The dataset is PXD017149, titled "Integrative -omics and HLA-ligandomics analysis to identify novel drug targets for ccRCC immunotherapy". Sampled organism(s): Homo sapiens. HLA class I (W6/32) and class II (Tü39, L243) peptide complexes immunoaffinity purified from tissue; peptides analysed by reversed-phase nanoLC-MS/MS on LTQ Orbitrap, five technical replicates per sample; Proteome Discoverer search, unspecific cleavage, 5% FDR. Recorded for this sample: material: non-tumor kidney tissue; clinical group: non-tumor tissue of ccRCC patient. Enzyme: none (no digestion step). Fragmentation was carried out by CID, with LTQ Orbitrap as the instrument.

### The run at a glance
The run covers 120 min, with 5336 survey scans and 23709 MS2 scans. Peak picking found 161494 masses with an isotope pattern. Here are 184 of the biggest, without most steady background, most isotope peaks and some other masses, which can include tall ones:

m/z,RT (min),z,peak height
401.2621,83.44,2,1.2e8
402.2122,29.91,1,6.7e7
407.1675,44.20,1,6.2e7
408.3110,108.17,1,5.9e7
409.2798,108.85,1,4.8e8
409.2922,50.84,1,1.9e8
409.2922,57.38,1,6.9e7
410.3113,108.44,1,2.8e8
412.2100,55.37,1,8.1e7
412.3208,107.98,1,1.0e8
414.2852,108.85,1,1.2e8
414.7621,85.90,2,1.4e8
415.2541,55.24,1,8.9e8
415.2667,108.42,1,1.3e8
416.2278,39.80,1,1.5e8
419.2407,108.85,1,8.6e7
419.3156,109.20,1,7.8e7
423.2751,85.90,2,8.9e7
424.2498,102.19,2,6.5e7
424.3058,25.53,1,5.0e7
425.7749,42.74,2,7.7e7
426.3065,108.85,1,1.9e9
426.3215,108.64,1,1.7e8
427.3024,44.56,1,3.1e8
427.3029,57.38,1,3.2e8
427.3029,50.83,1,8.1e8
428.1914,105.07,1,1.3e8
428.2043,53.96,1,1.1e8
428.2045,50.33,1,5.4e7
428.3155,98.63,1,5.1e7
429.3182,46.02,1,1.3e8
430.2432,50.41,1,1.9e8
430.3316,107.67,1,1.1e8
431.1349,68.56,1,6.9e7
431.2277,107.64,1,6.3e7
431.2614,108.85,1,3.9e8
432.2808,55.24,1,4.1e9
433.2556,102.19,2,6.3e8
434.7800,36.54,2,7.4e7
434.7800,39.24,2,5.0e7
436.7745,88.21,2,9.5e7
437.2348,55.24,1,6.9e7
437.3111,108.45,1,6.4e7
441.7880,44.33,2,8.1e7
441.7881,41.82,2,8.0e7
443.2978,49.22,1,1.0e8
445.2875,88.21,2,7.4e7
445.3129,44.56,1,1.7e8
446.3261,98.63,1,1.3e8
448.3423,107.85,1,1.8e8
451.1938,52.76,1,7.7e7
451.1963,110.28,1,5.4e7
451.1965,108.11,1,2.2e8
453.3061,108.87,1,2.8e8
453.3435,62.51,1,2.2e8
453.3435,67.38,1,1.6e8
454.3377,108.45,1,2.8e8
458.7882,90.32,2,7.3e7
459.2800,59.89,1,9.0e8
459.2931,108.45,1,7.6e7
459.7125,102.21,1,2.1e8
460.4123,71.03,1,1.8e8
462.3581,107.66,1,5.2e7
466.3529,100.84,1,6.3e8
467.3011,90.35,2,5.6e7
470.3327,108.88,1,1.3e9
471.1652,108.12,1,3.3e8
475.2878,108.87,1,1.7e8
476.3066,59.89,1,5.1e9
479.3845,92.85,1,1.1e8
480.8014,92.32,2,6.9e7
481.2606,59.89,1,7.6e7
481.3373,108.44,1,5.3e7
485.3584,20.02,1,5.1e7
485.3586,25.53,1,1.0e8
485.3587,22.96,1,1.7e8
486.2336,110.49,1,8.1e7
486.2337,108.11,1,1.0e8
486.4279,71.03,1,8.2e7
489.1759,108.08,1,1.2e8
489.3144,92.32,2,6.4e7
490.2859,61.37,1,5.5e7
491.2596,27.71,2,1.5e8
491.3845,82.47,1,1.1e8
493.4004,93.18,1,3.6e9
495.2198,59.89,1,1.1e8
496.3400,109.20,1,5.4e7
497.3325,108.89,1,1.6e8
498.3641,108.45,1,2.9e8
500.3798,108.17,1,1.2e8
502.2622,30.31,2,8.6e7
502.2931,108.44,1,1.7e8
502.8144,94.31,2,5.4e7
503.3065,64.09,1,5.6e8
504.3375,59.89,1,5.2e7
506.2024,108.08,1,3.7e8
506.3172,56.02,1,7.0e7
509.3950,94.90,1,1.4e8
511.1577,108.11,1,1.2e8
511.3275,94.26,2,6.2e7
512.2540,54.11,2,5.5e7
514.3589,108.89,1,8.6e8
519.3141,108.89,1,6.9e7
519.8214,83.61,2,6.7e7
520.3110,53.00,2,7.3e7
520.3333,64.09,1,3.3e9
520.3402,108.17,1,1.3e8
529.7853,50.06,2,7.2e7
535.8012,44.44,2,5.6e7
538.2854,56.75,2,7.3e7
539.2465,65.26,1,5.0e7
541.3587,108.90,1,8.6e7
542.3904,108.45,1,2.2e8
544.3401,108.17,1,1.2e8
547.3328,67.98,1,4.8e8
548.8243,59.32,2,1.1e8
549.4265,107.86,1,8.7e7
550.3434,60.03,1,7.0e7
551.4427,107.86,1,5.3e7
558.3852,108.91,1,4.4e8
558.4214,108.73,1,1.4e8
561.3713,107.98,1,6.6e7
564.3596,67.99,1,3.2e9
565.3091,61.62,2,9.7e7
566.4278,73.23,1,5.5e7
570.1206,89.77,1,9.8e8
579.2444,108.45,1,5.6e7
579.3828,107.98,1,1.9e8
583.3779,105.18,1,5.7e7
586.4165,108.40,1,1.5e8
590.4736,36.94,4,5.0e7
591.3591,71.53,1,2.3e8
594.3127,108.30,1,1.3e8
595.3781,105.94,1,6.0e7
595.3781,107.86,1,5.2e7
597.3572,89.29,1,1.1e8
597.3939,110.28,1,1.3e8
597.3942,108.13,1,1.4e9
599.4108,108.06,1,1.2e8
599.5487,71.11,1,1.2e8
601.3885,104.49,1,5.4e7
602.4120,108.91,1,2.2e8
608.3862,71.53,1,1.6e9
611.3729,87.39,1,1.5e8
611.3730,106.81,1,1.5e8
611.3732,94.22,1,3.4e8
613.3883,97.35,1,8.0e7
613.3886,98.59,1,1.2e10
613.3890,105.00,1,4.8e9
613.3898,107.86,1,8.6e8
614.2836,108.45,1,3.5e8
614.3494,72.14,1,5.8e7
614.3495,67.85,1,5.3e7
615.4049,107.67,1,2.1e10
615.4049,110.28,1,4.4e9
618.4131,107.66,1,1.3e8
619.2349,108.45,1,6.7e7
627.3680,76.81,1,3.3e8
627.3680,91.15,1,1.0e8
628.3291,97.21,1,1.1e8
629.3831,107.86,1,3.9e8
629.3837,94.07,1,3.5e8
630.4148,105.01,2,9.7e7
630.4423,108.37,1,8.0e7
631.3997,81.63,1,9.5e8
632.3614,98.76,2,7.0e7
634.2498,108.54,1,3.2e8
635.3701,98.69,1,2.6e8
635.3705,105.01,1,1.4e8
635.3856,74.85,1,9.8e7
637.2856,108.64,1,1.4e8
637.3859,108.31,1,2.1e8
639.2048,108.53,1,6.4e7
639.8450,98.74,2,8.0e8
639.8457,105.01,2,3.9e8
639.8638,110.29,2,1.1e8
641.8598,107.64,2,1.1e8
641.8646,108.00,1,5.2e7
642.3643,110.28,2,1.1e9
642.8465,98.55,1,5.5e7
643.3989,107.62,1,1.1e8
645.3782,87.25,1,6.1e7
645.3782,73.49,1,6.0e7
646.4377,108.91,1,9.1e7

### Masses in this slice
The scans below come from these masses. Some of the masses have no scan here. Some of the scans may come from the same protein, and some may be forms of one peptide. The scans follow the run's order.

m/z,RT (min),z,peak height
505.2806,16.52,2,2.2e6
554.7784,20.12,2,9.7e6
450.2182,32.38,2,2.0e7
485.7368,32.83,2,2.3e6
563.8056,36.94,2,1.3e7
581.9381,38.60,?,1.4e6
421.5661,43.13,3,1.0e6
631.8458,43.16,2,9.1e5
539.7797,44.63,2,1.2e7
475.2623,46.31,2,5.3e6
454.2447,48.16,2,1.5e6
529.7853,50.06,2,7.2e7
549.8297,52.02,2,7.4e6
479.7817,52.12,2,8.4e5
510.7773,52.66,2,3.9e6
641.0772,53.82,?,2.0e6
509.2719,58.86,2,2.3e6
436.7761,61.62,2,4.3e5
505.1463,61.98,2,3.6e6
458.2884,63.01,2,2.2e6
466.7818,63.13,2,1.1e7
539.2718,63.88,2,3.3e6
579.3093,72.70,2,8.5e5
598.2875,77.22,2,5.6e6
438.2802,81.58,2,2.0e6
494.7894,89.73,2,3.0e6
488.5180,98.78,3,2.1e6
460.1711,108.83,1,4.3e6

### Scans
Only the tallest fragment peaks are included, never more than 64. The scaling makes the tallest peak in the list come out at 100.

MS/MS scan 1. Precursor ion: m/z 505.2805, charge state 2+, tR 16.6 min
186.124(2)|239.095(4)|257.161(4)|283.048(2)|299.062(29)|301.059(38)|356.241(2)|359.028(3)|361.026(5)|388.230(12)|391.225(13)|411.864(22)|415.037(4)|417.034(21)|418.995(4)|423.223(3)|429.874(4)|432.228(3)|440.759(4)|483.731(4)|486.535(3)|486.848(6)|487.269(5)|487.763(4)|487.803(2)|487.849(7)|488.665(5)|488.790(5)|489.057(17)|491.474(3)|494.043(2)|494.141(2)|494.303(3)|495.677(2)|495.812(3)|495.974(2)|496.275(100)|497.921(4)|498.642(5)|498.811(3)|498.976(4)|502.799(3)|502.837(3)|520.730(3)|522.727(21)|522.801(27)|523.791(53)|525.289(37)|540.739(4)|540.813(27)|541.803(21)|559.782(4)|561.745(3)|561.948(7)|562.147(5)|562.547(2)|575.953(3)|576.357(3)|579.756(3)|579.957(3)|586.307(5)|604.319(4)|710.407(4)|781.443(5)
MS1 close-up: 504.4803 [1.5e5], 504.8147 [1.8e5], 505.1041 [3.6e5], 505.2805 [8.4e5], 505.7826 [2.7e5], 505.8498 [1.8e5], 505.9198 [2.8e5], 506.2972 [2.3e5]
Candidate: EVAGKHGVGR (99%)
Fragment assignments:
y4: 388.23
y5 +H: 525.29
y7 +GK: 710.41
y8 +A: 781.44
y8 2+: 391.23
y9 2+ +V: 440.76
b6-H2O: 604.32
precursor-H2O 2+: 496.28
internal AGK: 257.16

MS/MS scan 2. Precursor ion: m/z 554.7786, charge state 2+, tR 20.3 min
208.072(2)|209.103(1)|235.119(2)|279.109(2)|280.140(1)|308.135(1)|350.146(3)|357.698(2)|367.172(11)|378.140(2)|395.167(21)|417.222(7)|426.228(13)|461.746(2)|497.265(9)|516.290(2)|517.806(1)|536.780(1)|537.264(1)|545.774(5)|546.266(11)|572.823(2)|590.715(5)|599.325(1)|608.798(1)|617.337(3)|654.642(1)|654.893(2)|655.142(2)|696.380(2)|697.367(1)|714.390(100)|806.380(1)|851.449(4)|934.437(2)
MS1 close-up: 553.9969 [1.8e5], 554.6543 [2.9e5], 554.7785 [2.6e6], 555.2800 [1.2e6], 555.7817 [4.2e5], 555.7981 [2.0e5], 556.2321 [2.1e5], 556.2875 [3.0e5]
Candidate: DAAHPTNVQR (99%)
Fragment assignments:
y4: 516.29
y5 +T: 617.34
y6 +P: 714.39
y6 2+: 357.70
y7 +H: 851.45
y7 2+: 426.23
y8 2+ +A: 461.75
y9 2+ +A: 497.27
b4: 395.17
b8: 806.38
b9 +Q: 934.44
y5-H2O: 599.33
y6-H2O: 696.38
y6-NH3: 697.37
y7-H2O 2+: 417.22
a4: 367.17
precursor-H2O 2+: 545.77
precursor-NH3 2+: 546.27
internal AH: 209.10
internal HP: 235.12
internal AAH: 280.14

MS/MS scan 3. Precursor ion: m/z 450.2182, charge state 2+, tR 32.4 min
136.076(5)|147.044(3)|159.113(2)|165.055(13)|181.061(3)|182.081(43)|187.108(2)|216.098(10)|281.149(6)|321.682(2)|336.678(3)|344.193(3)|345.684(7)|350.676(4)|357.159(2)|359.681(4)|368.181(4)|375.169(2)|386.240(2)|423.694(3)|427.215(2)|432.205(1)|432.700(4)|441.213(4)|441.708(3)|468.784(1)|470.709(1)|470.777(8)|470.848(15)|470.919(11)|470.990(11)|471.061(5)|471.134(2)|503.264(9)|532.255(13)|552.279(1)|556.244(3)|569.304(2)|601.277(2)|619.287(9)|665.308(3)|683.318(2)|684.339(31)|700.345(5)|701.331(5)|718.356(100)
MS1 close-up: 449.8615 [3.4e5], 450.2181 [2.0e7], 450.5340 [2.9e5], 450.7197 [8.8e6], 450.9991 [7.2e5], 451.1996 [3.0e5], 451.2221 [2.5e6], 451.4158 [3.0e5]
Candidate: SQKGMSVY (99%)
Fragment assignments:
y1 +Y: 182.08
y2 +V: 281.15
y3 +S: 368.18
y5 +GM: 556.24
y6 +K: 684.34
b2 +SQ: 216.10
b3 +K: 344.19
b5 +GM: 532.26
b6 +S: 619.29
b7 +V: 718.36
b7 2+: 359.68
b6-H2O: 601.28
b7-H2O: 700.35
b7-NH3: 701.33
b7-H2O 2+: 350.68
precursor-H2O 2+: 441.21
precursor-NH3 2+: 441.71
internal SV-CO: 159.11
internal SV: 187.11
internal GMSV: 375.17
imm Y: 136.08

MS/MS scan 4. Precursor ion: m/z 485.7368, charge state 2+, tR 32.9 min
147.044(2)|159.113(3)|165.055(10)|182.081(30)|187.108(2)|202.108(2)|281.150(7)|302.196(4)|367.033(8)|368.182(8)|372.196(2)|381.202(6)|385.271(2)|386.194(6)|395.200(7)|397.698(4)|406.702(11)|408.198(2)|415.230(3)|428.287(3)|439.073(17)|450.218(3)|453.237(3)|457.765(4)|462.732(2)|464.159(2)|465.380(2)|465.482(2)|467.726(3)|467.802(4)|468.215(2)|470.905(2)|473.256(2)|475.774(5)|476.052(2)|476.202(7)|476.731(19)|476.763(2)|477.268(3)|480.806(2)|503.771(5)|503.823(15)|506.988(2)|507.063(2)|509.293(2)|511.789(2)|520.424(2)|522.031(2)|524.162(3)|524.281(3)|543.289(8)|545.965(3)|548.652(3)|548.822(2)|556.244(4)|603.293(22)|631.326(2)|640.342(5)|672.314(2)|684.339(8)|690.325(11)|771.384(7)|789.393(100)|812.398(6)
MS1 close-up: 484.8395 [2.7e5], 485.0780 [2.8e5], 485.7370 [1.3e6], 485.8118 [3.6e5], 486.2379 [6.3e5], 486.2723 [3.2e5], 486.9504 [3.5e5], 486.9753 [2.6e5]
Compared with scan 3, this peptide measures about 71.04 Da heavier. Shared peaks include scan 3's y1, y2, y3, y5 and y6. Moved by the same mass, divided by the ion's charge: that scan's b3 to 415.23 (b4 here), b5 to 603.29 (b6 here), b6 to 690.33 (b7 here), b7 to 789.39 (b8 here), b7 2+ to 395.20 (b8 2+ here).
Candidate: ASQKGMSVY (99%)
Fragment assignments:
y1 +Y: 182.08
y2 +V: 281.15
y3 +S: 368.18
y5 +GM: 556.24
y6 +K: 684.34
y7 +Q: 812.40
y7 2+: 406.70
y8 2+ +S: 450.22
b4: 415.23
b6 +GM: 603.29
b7 +S: 690.33
b8 +V: 789.39
b8 2+: 395.20
y7-H2O 2+: 397.70
b7-H2O: 672.31
b8-H2O: 771.38
b8-H2O 2+: 386.19
precursor-H2O 2+: 476.73
internal SV-CO: 159.11
internal SV: 187.11

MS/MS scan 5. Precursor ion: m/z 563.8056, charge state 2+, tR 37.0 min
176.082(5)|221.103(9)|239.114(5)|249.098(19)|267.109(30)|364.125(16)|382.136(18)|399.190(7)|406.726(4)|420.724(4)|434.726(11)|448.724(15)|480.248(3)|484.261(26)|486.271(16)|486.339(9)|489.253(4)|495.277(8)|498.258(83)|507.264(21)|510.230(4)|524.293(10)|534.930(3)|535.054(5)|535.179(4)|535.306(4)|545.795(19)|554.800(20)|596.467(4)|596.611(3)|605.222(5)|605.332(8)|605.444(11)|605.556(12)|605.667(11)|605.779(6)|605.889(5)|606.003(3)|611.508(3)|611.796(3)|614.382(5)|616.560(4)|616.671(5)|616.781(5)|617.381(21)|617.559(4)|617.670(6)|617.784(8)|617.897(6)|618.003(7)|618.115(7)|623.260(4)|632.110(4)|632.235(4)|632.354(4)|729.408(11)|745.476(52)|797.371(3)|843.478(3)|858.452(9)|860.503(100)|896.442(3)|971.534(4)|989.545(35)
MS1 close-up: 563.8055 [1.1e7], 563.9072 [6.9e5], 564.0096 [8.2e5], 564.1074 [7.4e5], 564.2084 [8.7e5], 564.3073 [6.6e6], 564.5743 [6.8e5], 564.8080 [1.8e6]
Candidate: HEDKMRVVL (99%)
Fragment assignments:
y4: 486.34
y5 +M: 617.38
y6 +K: 745.48
y7 +D: 860.50
y8 +E: 989.55
y8 2+: 495.28
b2 +HE: 267.11
b3 +D: 382.14
b4 +K: 510.23
b6 +MR: 797.37
b6 2+: 399.19
b7 +V: 896.44
b7 2+: 448.72
b8 2+ +V: 498.26
y7-NH3: 843.48
y8-H2O: 971.53
y8-H2O 2+: 486.27
b2-H2O: 249.10
b3-H2O: 364.13
b5-H2O: 623.26
b8-H2O 2+: 489.25
a2: 239.11
precursor-H2O 2+: 554.80

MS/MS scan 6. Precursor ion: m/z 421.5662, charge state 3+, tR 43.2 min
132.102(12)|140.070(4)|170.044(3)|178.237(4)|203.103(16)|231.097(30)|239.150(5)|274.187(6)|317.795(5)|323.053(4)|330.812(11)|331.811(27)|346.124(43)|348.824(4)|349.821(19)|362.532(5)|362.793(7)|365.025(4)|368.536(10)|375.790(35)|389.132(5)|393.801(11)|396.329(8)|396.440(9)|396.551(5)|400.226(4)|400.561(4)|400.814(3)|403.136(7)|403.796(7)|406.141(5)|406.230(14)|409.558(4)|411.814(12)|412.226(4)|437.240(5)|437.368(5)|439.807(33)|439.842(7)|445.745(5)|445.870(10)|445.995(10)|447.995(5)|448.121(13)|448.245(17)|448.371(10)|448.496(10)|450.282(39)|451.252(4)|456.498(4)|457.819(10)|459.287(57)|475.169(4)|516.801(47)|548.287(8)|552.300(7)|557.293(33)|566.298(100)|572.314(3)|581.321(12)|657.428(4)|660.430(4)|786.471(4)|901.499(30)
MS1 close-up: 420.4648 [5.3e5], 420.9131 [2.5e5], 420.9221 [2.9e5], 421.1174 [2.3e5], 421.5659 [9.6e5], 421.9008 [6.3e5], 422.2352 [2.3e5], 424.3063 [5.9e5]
Candidate: TEDEKSKLTVL (99%)
Fragment assignments:
y1 +L: 132.10
y6: 660.43
y8 2+ +EK: 459.29
y9 2+ +D: 516.80
y10 2+ +E: 581.32
b2 +TE: 231.10
b3 +D: 346.12
b4 +E: 475.17
b10 2+: 566.30
y8-H2O 2+: 450.28
y10-H2O 2+: 572.31
b10-H2O 2+: 557.29
a2: 203.10

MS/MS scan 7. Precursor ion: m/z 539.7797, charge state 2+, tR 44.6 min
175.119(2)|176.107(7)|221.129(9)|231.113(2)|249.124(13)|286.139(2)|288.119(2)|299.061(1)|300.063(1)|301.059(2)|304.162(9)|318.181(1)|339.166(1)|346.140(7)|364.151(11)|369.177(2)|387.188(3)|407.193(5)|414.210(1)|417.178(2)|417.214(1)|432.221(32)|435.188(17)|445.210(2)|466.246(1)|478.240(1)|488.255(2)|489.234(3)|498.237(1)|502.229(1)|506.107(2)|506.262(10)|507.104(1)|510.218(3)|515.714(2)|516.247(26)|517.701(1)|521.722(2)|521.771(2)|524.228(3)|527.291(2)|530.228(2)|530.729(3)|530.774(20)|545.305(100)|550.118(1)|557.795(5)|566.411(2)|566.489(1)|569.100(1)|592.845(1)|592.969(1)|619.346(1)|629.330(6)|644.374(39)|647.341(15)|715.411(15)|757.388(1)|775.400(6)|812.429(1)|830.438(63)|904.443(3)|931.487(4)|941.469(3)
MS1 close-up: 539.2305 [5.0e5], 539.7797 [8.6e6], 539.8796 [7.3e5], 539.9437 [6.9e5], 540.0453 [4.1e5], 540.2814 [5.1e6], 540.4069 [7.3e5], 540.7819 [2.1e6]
Candidate: FTDAVIQER (99%)
Fragment assignments:
y1 +R: 175.12
y2 +E: 304.16
y3 +Q: 432.22
y4 +I: 545.31
y5 +V: 644.37
y6 +A: 715.41
y7 +D: 830.44
y8 +T: 931.49
y8 2+: 466.25
b2 +FT: 249.12
b3 +D: 364.15
b4 +A: 435.19
b6 +VI: 647.34
b7 +Q: 775.40
b8 +E: 904.44
y3-H2O: 414.21
y4-H2O: 527.29
y7-H2O: 812.43
b2-H2O: 231.11
b3-H2O: 346.14
b4-H2O: 417.18
b5-H2O: 516.25
b6-H2O: 629.33
b7-H2O: 757.39
a2: 221.13
a4: 407.19
a6: 619.35
precursor-H2O 2+: 530.77
internal DAV: 286.14
internal TDA: 288.12
internal TDAV: 387.19

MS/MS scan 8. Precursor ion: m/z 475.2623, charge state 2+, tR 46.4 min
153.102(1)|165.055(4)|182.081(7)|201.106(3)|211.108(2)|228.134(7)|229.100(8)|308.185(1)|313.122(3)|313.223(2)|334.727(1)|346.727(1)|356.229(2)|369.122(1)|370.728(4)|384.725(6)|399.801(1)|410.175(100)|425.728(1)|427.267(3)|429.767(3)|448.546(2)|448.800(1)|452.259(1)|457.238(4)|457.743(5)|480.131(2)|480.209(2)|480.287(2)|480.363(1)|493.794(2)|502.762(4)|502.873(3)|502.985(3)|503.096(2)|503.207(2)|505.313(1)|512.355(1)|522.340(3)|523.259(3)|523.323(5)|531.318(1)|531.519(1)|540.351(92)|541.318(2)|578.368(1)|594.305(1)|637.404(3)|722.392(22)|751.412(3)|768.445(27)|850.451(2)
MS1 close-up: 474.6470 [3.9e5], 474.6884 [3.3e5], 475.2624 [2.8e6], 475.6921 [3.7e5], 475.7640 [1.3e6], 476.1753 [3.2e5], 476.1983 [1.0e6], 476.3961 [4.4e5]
Candidate: VQKAIPMY (99%)
Fragment assignments:
y1 +Y: 182.08
y2 +M: 313.12
y3 +P: 410.18
y4 +I: 523.26
y6 +KA: 722.39
y7 +Q: 850.45
y7 2+: 425.73
b2 +VQ: 228.13
b3 +K: 356.23
b4 +A: 427.27
b5 +I: 540.35
b6 +P: 637.40
b7 +M: 768.45
b7 2+: 384.73
b2-NH3: 211.11
b5-H2O: 522.34
b5-NH3: 523.32
b7-NH3: 751.41
a5: 512.36
internal PM-CO: 201.11
internal PM: 229.10
internal KAI: 313.22

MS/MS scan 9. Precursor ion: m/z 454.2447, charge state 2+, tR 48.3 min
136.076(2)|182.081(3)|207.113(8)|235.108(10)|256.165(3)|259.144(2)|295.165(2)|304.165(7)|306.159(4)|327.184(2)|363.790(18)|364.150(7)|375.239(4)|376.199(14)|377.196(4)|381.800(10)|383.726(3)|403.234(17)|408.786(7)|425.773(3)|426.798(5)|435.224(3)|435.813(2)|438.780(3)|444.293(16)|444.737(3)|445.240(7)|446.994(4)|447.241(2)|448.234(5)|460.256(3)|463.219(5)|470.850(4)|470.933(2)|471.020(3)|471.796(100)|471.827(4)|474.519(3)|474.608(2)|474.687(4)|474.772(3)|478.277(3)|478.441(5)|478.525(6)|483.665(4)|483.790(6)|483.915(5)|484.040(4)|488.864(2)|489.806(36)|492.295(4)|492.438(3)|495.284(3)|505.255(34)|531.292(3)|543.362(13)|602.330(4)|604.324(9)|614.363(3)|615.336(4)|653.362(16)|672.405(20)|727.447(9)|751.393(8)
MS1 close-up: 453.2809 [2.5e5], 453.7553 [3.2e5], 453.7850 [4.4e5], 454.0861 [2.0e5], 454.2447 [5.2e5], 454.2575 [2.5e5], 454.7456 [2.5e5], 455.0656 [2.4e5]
Candidate: GVFVGAAMR (99%)
Fragment assignments:
y2 +MR: 306.16
y3 +A: 377.20
y4 +A: 448.23
y5 +G: 505.26
y6 +V: 604.32
y7 +F: 751.39
y7 2+: 376.20
b3 +GVF: 304.17
b4 +V: 403.23
b5 +G: 460.26
b6 +A: 531.29
b7 +A: 602.33
a4: 375.24
precursor-H2O 2+: 445.24
Probable co-eluting peptide: YAEVGRVL (2+), giving b2 235.11, b3 364.15, y4 444.29, b4 463.22, y5 543.36, y6 672.41

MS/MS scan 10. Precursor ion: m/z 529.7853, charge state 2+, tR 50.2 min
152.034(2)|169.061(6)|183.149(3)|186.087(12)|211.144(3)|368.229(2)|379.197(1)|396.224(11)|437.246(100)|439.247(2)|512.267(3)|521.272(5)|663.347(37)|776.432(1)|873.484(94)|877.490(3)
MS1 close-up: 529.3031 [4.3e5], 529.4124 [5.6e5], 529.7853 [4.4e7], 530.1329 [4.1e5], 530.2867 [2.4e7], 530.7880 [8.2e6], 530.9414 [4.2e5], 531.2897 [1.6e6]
Candidate: GQPIPRVEY (99%)
Fragment assignments:
y5: 663.35
y6 +I: 776.43
y7 +P: 873.48
y7 2+: 437.25
b2 +GQ: 186.09
b4 +PI: 396.22
b8: 877.49
b8 2+: 439.25
b2-NH3: 169.06
b4-NH3: 379.20
a4: 368.23
precursor-NH3 2+: 521.27
internal PI-CO: 183.15
internal PI: 211.14

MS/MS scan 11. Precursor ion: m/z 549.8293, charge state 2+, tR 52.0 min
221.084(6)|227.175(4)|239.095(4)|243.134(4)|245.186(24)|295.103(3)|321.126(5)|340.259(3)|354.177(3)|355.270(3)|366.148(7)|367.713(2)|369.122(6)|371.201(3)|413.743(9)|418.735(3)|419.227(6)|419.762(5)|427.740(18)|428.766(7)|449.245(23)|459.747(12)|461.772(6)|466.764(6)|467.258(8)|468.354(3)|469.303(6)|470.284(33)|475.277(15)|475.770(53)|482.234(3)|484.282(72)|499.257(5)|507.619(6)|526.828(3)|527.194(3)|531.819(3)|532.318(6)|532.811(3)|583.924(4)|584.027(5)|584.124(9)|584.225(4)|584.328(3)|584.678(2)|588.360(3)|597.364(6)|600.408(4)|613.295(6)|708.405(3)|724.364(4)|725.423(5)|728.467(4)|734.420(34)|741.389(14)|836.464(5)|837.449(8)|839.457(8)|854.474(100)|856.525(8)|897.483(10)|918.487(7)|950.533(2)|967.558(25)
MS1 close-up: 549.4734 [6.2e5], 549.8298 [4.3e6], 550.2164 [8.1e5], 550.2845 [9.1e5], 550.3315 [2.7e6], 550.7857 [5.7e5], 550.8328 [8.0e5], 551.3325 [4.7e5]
Candidate: LEQQNKILL (99%)
Fragment assignments:
y2 +LL: 245.19
y5 +NKI: 600.41
y6 +Q: 728.47
y7 +Q: 856.53
y7 2+: 428.77
b2 +LE: 243.13
b5 +QQN: 613.30
b6 +K: 741.39
b6 2+: 371.20
b7 +I: 854.47
b7 2+: 427.74
b8 +L: 967.56
b8 2+: 484.28
y2-H2O: 227.18
y3-H2O: 340.26
y4-H2O: 468.35
b6-NH3: 724.36
b7-H2O: 836.46
b7-NH3: 837.45
b7-H2O 2+: 418.74
b7-NH3 2+: 419.23
b8-NH3: 950.53
b8-H2O 2+: 475.28
b8-NH3 2+: 475.77
internal KIL: 355.27

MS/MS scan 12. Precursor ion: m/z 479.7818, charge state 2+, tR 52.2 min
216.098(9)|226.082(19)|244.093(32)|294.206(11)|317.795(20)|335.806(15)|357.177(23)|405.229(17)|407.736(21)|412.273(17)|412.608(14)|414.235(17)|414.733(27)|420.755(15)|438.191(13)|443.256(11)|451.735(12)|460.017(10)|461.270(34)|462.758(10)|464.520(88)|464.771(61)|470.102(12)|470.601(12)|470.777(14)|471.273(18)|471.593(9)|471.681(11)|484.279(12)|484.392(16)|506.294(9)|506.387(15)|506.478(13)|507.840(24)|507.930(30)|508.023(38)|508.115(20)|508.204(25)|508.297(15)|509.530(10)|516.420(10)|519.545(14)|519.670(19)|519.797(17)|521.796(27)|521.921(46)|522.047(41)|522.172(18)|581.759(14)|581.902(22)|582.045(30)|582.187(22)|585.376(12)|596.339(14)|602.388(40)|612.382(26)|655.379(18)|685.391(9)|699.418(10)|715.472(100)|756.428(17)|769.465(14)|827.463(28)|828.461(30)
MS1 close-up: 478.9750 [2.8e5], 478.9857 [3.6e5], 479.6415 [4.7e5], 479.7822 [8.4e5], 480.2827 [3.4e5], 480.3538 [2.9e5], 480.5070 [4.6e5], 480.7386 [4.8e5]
Candidate: NELKVATAL (99%)
Fragment assignments:
y6: 602.39
y7 +L: 715.47
b2 +NE: 244.09
b3 +L: 357.18
b6 +KVA: 655.38
b7 +T: 756.43
b8 +A: 827.46
b8 2+: 414.24
b2-H2O: 226.08
b8-H2O 2+: 405.23
a2: 216.10
precursor-H2O 2+: 470.78
precursor-NH3 2+: 471.27

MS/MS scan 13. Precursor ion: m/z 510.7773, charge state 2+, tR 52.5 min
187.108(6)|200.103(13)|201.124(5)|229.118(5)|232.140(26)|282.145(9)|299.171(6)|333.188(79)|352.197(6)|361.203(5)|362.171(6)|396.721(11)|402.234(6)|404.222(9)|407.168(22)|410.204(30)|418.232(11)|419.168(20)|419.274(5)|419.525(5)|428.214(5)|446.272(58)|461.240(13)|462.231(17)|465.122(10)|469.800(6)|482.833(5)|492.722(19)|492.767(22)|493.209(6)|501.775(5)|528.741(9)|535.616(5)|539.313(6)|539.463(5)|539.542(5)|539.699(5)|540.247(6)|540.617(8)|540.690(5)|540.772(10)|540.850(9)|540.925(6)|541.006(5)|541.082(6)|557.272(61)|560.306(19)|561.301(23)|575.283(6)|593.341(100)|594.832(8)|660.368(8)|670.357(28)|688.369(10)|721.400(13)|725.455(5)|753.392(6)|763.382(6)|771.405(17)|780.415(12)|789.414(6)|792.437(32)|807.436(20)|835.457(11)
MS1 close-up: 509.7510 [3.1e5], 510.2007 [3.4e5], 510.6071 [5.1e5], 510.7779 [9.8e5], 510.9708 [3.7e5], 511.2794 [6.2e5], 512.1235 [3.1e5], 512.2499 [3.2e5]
Candidate: EVAQFLTGR (99%)
Fragment assignments:
y2 +GR: 232.14
y3 +T: 333.19
y4 +L: 446.27
y5 +F: 593.34
y6 +Q: 721.40
y6 2+: 361.20
y7 +A: 792.44
y7 2+: 396.72
b2 +EV: 229.12
b4 +AQ: 428.21
b5 +F: 575.28
b6 +L: 688.37
b7 +T: 789.41
y6-H2O 2+: 352.20
b3-H2O: 282.15
b4-H2O: 410.20
b5-H2O: 557.27
b6-H2O: 670.36
b7-H2O: 771.41
a2: 201.12
a6: 660.37
precursor-H2O 2+: 501.78
internal AQ: 200.10
internal VAQ: 299.17

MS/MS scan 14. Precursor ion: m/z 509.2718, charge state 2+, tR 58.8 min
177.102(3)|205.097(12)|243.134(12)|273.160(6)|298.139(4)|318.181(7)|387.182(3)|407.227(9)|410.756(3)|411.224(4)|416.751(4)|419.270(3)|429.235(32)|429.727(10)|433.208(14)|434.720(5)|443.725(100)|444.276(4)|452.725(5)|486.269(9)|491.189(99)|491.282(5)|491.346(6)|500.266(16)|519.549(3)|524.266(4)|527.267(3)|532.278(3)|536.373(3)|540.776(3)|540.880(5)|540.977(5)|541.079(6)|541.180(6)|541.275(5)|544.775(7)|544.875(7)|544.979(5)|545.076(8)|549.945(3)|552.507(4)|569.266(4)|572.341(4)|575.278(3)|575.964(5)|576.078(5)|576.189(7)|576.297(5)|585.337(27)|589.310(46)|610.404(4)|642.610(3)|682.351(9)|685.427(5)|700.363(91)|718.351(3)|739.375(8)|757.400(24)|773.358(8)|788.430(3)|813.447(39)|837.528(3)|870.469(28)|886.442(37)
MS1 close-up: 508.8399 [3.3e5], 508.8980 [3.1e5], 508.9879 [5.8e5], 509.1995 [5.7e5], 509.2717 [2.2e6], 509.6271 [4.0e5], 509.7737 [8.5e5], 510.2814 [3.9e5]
Candidate: FGIDRPAEL (99%)
Fragment assignments:
y4: 429.24
y5 +R: 585.34
y6 +D: 700.36
y7 +I: 813.45
y7 2+: 407.23
y8 +G: 870.47
b2 +FG: 205.10
b3 +I: 318.18
b4 +D: 433.21
b5 +R: 589.31
b7 +PA: 757.40
b8 +E: 886.44
b8 2+: 443.73
y2-H2O: 243.13
y4-H2O: 411.22
y6-H2O: 682.35
b8-H2O 2+: 434.72
a2: 177.10
precursor-H2O 2+: 500.27
internal PAE: 298.14

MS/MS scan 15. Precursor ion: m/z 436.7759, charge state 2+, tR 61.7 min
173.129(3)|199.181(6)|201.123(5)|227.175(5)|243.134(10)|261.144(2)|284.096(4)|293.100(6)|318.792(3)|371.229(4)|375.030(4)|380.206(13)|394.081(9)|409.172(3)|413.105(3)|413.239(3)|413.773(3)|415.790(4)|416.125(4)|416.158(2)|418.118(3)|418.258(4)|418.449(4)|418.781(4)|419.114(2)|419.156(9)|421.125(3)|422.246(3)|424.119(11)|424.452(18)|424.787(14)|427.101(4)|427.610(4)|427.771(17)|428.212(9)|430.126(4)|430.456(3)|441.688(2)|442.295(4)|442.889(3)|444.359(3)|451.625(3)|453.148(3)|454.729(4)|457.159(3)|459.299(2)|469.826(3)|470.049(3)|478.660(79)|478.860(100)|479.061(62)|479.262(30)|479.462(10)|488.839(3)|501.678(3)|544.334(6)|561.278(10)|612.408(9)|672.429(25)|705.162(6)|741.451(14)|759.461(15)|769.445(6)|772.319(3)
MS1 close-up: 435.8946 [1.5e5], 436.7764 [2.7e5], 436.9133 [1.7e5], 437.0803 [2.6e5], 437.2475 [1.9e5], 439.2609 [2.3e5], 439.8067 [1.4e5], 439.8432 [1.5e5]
Candidate: LSKIGIEL (85%) / LSKLGLEL (15%)
Fragment assignments for the first candidate:
y2 +EL: 261.14
y5 +IGI: 544.33
y6 +K: 672.43
y7 +S: 759.46
b2 +LS: 201.12
b6: 612.41
b7 +E: 741.45
b7 2+: 371.23
y2-H2O: 243.13
y4-H2O: 413.24
a2: 173.13
precursor-H2O 2+: 427.77

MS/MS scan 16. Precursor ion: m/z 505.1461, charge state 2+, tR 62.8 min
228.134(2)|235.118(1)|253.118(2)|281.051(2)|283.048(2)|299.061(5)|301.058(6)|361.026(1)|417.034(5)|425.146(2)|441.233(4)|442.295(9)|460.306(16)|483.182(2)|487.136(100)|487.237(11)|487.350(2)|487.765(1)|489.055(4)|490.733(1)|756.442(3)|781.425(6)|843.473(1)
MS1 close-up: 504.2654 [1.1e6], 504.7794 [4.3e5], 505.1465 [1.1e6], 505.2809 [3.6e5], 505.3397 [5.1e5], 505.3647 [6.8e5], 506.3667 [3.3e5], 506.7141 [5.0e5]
Candidate: none found

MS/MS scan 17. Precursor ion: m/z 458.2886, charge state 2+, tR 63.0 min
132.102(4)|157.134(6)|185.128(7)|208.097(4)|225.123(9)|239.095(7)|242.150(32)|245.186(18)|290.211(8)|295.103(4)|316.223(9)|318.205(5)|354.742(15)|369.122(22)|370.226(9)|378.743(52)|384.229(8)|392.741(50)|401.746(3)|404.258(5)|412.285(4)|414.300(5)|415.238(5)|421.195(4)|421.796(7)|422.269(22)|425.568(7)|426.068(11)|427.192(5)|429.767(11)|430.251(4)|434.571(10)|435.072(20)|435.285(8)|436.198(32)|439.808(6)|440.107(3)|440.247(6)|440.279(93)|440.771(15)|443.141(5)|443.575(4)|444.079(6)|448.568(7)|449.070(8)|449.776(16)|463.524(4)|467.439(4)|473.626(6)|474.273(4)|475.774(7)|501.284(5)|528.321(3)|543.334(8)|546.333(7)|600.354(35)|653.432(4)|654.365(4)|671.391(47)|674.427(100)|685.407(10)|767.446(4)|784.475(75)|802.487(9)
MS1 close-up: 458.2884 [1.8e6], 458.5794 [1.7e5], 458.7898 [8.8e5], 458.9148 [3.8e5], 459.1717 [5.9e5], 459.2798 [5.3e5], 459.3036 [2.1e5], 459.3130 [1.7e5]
Candidate: LQKMVALL (99%)
Fragment assignments:
y1 +L: 132.10
y2 +L: 245.19
y3 +A: 316.22
y5 +MV: 546.33
y6 +K: 674.43
y7 +Q: 802.49
y7 2+: 401.75
b2 +LQ: 242.15
b4 +KM: 501.28
b5 +V: 600.35
b6 +A: 671.39
b7 +L: 784.48
b7 2+: 392.74
b2-NH3: 225.12
b6-NH3: 654.37
b7-NH3: 767.45
b7-NH3 2+: 384.23
precursor-NH3 2+: 449.78
internal AL-CO: 157.13
internal AL: 185.13
internal MVAL: 415.24
internal KMVA: 430.25

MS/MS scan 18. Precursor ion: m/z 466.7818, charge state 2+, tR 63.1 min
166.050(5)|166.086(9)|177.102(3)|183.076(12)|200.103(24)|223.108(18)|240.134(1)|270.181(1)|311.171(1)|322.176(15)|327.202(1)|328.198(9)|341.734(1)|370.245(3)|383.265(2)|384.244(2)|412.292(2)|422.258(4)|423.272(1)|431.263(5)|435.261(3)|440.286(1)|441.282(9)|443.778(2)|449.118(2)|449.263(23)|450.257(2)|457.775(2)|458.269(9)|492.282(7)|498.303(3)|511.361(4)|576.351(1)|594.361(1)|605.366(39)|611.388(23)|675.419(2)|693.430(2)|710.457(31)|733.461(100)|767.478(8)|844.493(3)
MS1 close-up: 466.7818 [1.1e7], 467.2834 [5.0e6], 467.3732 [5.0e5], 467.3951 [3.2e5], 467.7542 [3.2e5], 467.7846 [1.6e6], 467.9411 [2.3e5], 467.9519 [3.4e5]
Candidate: AQKIGIVGF (99%)
Fragment assignments:
y1 +F: 166.09
y2 +G: 223.11
y3 +V: 322.18
y4 +I: 435.26
y5 +G: 492.28
y6 +I: 605.37
y7 +K: 733.46
y8 2+ +Q: 431.26
b2 +AQ: 200.10
b3 +K: 328.20
b4 +I: 441.28
b5 +G: 498.30
b6 +I: 611.39
b7 +V: 710.46
b8 +G: 767.48
b8 2+: 384.24
y8-NH3: 844.49
b2-NH3: 183.08
b3-NH3: 311.17
b4-H2O: 423.27
b6-NH3: 594.36
b7-NH3: 693.43
precursor-H2O 2+: 457.78
precursor-NH3 2+: 458.27
internal GIV: 270.18
internal GIVG: 327.20
internal QKI: 370.25
internal IGIV: 383.27
internal KIGI: 412.29

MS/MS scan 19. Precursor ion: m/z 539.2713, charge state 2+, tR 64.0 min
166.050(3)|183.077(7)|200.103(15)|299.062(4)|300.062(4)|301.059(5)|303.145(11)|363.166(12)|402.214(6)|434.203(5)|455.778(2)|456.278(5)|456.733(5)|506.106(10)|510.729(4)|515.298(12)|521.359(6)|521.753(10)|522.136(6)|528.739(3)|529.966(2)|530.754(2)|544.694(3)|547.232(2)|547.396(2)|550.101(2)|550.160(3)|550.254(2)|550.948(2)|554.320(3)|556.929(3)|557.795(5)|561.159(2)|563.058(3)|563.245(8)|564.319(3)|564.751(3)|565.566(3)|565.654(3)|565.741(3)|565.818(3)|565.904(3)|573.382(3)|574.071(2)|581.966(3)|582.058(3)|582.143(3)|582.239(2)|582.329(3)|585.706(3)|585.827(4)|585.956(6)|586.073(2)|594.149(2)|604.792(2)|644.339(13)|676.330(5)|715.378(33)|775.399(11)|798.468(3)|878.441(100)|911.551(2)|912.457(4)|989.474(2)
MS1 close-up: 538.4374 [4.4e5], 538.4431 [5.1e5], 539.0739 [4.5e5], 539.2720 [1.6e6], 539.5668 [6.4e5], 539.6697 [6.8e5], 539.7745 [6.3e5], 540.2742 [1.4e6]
Candidate: AQYAEIVHF (99%)
Fragment assignments:
y2 +HF: 303.15
y3 +V: 402.21
y4 +I: 515.30
y5 +E: 644.34
y6 +A: 715.38
y7 +Y: 878.44
b2 +AQ: 200.10
b3 +Y: 363.17
b4 +A: 434.20
b5 +E: 563.25
b6 +I: 676.33
b7 +V: 775.40
b8 +H: 912.46
b8 2+: 456.73
y8-NH3: 989.47
b2-NH3: 183.08
precursor-NH3 2+: 530.75

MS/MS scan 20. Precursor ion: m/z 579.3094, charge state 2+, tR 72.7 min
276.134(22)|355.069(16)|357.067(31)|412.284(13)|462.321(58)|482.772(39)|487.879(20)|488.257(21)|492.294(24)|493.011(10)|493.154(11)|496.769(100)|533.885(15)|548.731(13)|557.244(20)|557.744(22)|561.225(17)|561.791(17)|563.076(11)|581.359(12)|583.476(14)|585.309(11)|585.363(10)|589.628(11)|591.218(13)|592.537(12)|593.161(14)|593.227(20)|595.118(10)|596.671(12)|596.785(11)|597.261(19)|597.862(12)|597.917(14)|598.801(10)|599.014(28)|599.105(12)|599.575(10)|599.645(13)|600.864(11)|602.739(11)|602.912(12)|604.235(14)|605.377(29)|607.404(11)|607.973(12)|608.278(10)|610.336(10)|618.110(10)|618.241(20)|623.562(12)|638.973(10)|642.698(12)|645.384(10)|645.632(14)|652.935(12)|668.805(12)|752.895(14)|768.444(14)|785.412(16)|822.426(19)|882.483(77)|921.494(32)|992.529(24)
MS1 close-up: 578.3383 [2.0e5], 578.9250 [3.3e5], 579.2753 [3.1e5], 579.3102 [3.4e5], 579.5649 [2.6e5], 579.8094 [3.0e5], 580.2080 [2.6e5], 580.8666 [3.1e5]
Candidate: FQNYLRVAF (99%)
Fragment assignments:
y4: 492.29
y5 +L: 605.38
y6 +Y: 768.44
y7 +N: 882.48
b2 +FQ: 276.13
b6: 822.43
b7 +V: 921.49
b8 +A: 992.53
b8 2+: 496.77
b8-NH3 2+: 488.26

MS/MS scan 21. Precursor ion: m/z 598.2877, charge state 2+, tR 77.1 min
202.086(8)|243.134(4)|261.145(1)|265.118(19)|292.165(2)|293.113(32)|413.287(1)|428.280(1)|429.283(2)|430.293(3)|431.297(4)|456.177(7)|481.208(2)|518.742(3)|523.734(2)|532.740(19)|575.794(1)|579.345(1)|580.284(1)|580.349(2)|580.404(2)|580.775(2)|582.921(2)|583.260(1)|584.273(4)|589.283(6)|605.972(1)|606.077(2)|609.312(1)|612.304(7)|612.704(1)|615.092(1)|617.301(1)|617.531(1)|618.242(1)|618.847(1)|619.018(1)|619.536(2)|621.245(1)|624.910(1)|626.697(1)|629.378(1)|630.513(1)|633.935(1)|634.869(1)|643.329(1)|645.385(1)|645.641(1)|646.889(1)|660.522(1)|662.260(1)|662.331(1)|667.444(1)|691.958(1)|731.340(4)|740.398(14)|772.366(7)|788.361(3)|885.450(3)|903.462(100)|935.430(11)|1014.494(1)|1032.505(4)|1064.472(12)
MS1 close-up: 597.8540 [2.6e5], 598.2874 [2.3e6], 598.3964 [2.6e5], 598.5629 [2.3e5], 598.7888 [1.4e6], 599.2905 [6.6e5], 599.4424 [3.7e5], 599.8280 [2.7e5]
Candidate: YEYKFGFEL (99%)
Fragment assignments:
y2 +EL: 261.15
y5 +FGF: 612.30
y6 +K: 740.40
y7 +Y: 903.46
y8 +E: 1032.51
b2 +YE: 293.11
b3 +Y: 456.18
b4 +K: 584.27
b5 +F: 731.34
b6 +G: 788.36
b7 +F: 935.43
b8 +E: 1064.47
b8 2+: 532.74
y2-H2O: 243.13
y7-H2O: 885.45
y8-H2O: 1014.49
b8-H2O 2+: 523.73
a2: 265.12
precursor-H2O 2+: 589.28
internal YK: 292.17
internal FGFE: 481.21

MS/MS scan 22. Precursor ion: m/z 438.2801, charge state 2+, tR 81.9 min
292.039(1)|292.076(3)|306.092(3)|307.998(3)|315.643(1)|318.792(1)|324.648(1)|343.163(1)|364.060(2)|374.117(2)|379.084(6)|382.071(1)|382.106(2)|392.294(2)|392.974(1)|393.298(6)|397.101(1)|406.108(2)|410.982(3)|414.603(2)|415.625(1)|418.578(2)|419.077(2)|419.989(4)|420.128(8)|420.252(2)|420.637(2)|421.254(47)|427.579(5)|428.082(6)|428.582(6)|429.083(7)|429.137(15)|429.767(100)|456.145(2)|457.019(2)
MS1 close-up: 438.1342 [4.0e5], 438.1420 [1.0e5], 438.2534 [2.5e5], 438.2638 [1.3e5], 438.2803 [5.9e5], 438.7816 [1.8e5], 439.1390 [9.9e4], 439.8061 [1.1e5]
Candidate: no confident match

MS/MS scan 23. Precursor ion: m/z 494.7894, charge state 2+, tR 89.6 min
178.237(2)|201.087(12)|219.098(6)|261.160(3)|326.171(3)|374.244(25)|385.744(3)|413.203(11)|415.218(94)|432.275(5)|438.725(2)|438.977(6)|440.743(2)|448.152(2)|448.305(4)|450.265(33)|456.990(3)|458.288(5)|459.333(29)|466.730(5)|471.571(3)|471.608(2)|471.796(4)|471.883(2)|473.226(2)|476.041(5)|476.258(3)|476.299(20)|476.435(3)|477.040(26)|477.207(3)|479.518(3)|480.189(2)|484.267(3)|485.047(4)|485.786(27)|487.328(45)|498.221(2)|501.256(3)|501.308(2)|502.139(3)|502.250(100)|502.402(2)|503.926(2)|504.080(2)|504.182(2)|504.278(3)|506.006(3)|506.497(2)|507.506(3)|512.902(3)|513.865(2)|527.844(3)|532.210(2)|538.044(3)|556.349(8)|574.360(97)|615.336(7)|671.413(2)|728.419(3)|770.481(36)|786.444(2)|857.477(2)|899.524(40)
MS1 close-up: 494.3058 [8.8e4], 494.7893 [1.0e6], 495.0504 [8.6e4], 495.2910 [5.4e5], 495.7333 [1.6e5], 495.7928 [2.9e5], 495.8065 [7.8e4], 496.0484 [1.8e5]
Candidate: FLLLSPVEA (99%)
Fragment assignments:
y2 +EA: 219.10
y4 +PV: 415.22
y5 +S: 502.25
y6 +L: 615.34
y7 +L: 728.42
b2 +FL: 261.16
b3 +L: 374.24
b4 +L: 487.33
b5 +S: 574.36
b6 +P: 671.41
b7 +V: 770.48
b8 +E: 899.52
y2-H2O: 201.09
b5-H2O: 556.35
a4: 459.33
precursor-H2O 2+: 485.79
internal PVE: 326.17
internal SPVE: 413.20

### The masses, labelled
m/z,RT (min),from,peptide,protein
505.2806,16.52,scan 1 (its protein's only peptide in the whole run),EVAGKHGVGR,ASS1 (rests on one peptide)
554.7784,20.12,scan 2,DAAHPTNVQR,CTNNB1
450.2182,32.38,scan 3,SQKGMSVY,CNN3
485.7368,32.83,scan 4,ASQKGMSVY,CNN3
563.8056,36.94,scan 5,HEDKMRVVL,EHD3
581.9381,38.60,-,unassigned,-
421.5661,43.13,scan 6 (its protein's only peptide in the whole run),TEDEKSKLTVL,OPTN (rests on one peptide)
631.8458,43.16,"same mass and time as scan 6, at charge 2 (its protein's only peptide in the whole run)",TEDEKSKLTVL,OPTN (rests on one peptide)
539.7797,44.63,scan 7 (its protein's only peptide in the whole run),FTDAVIQER,CYP4F2 (or a close relative) (rests on one peptide)
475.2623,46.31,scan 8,VQKAIPMY,ATP6V1E1
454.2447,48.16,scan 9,GVFVGAAMR,PCK1
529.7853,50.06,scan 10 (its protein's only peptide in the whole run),GQPIPRVEY,TPH2 (or a close relative) (rests on one peptide)
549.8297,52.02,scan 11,LEQQNKILL,VIM
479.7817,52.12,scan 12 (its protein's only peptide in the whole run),NELKVATAL,CYP4A11 (rests on one peptide)
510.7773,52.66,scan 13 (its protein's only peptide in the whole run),EVAQFLTGR,DESI1 (rests on one peptide)
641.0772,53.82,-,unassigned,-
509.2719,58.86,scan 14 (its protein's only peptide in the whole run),FGIDRPAEL,SUGP1 (rests on one peptide)
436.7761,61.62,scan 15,LSKIGIEL,PCK1 (or a close relative)
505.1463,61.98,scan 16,unassigned,-
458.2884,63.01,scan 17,LQKMVALL,CTNNB1
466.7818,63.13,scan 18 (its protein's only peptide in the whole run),AQKIGIVGF,CMBL (rests on one peptide)
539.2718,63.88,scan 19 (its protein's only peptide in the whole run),AQYAEIVHF,ATP6V1B1 (rests on one peptide)
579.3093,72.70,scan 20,FQNYLRVAF,RIN2
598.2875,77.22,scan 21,YEYKFGFEL,TXNIP
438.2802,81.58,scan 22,unassigned,-
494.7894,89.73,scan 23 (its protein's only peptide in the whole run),FLLLSPVEA,SMIM24 (rests on one peptide)
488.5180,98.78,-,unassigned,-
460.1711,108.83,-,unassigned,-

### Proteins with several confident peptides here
- Scans 2 and 17: 2 peptides of Catenin beta-1 (CTNNB1, P35222). These scans cover residues 115-124 and 279-286 of its 781 residues.
- Scans 3 and 4: 2 peptides of Calponin-3 (CNN3, Q15417). These scans cover residues 253-261 of its 329 residues.
- Scans 9 and 15: 2 peptides of Phosphoenolpyruvate carboxykinase, cytosolic [GTP] (PCK1, P35558). These scans cover residues 153-160 and 453-461 of its 622 residues. 1 of the peptides could also come from a close relative.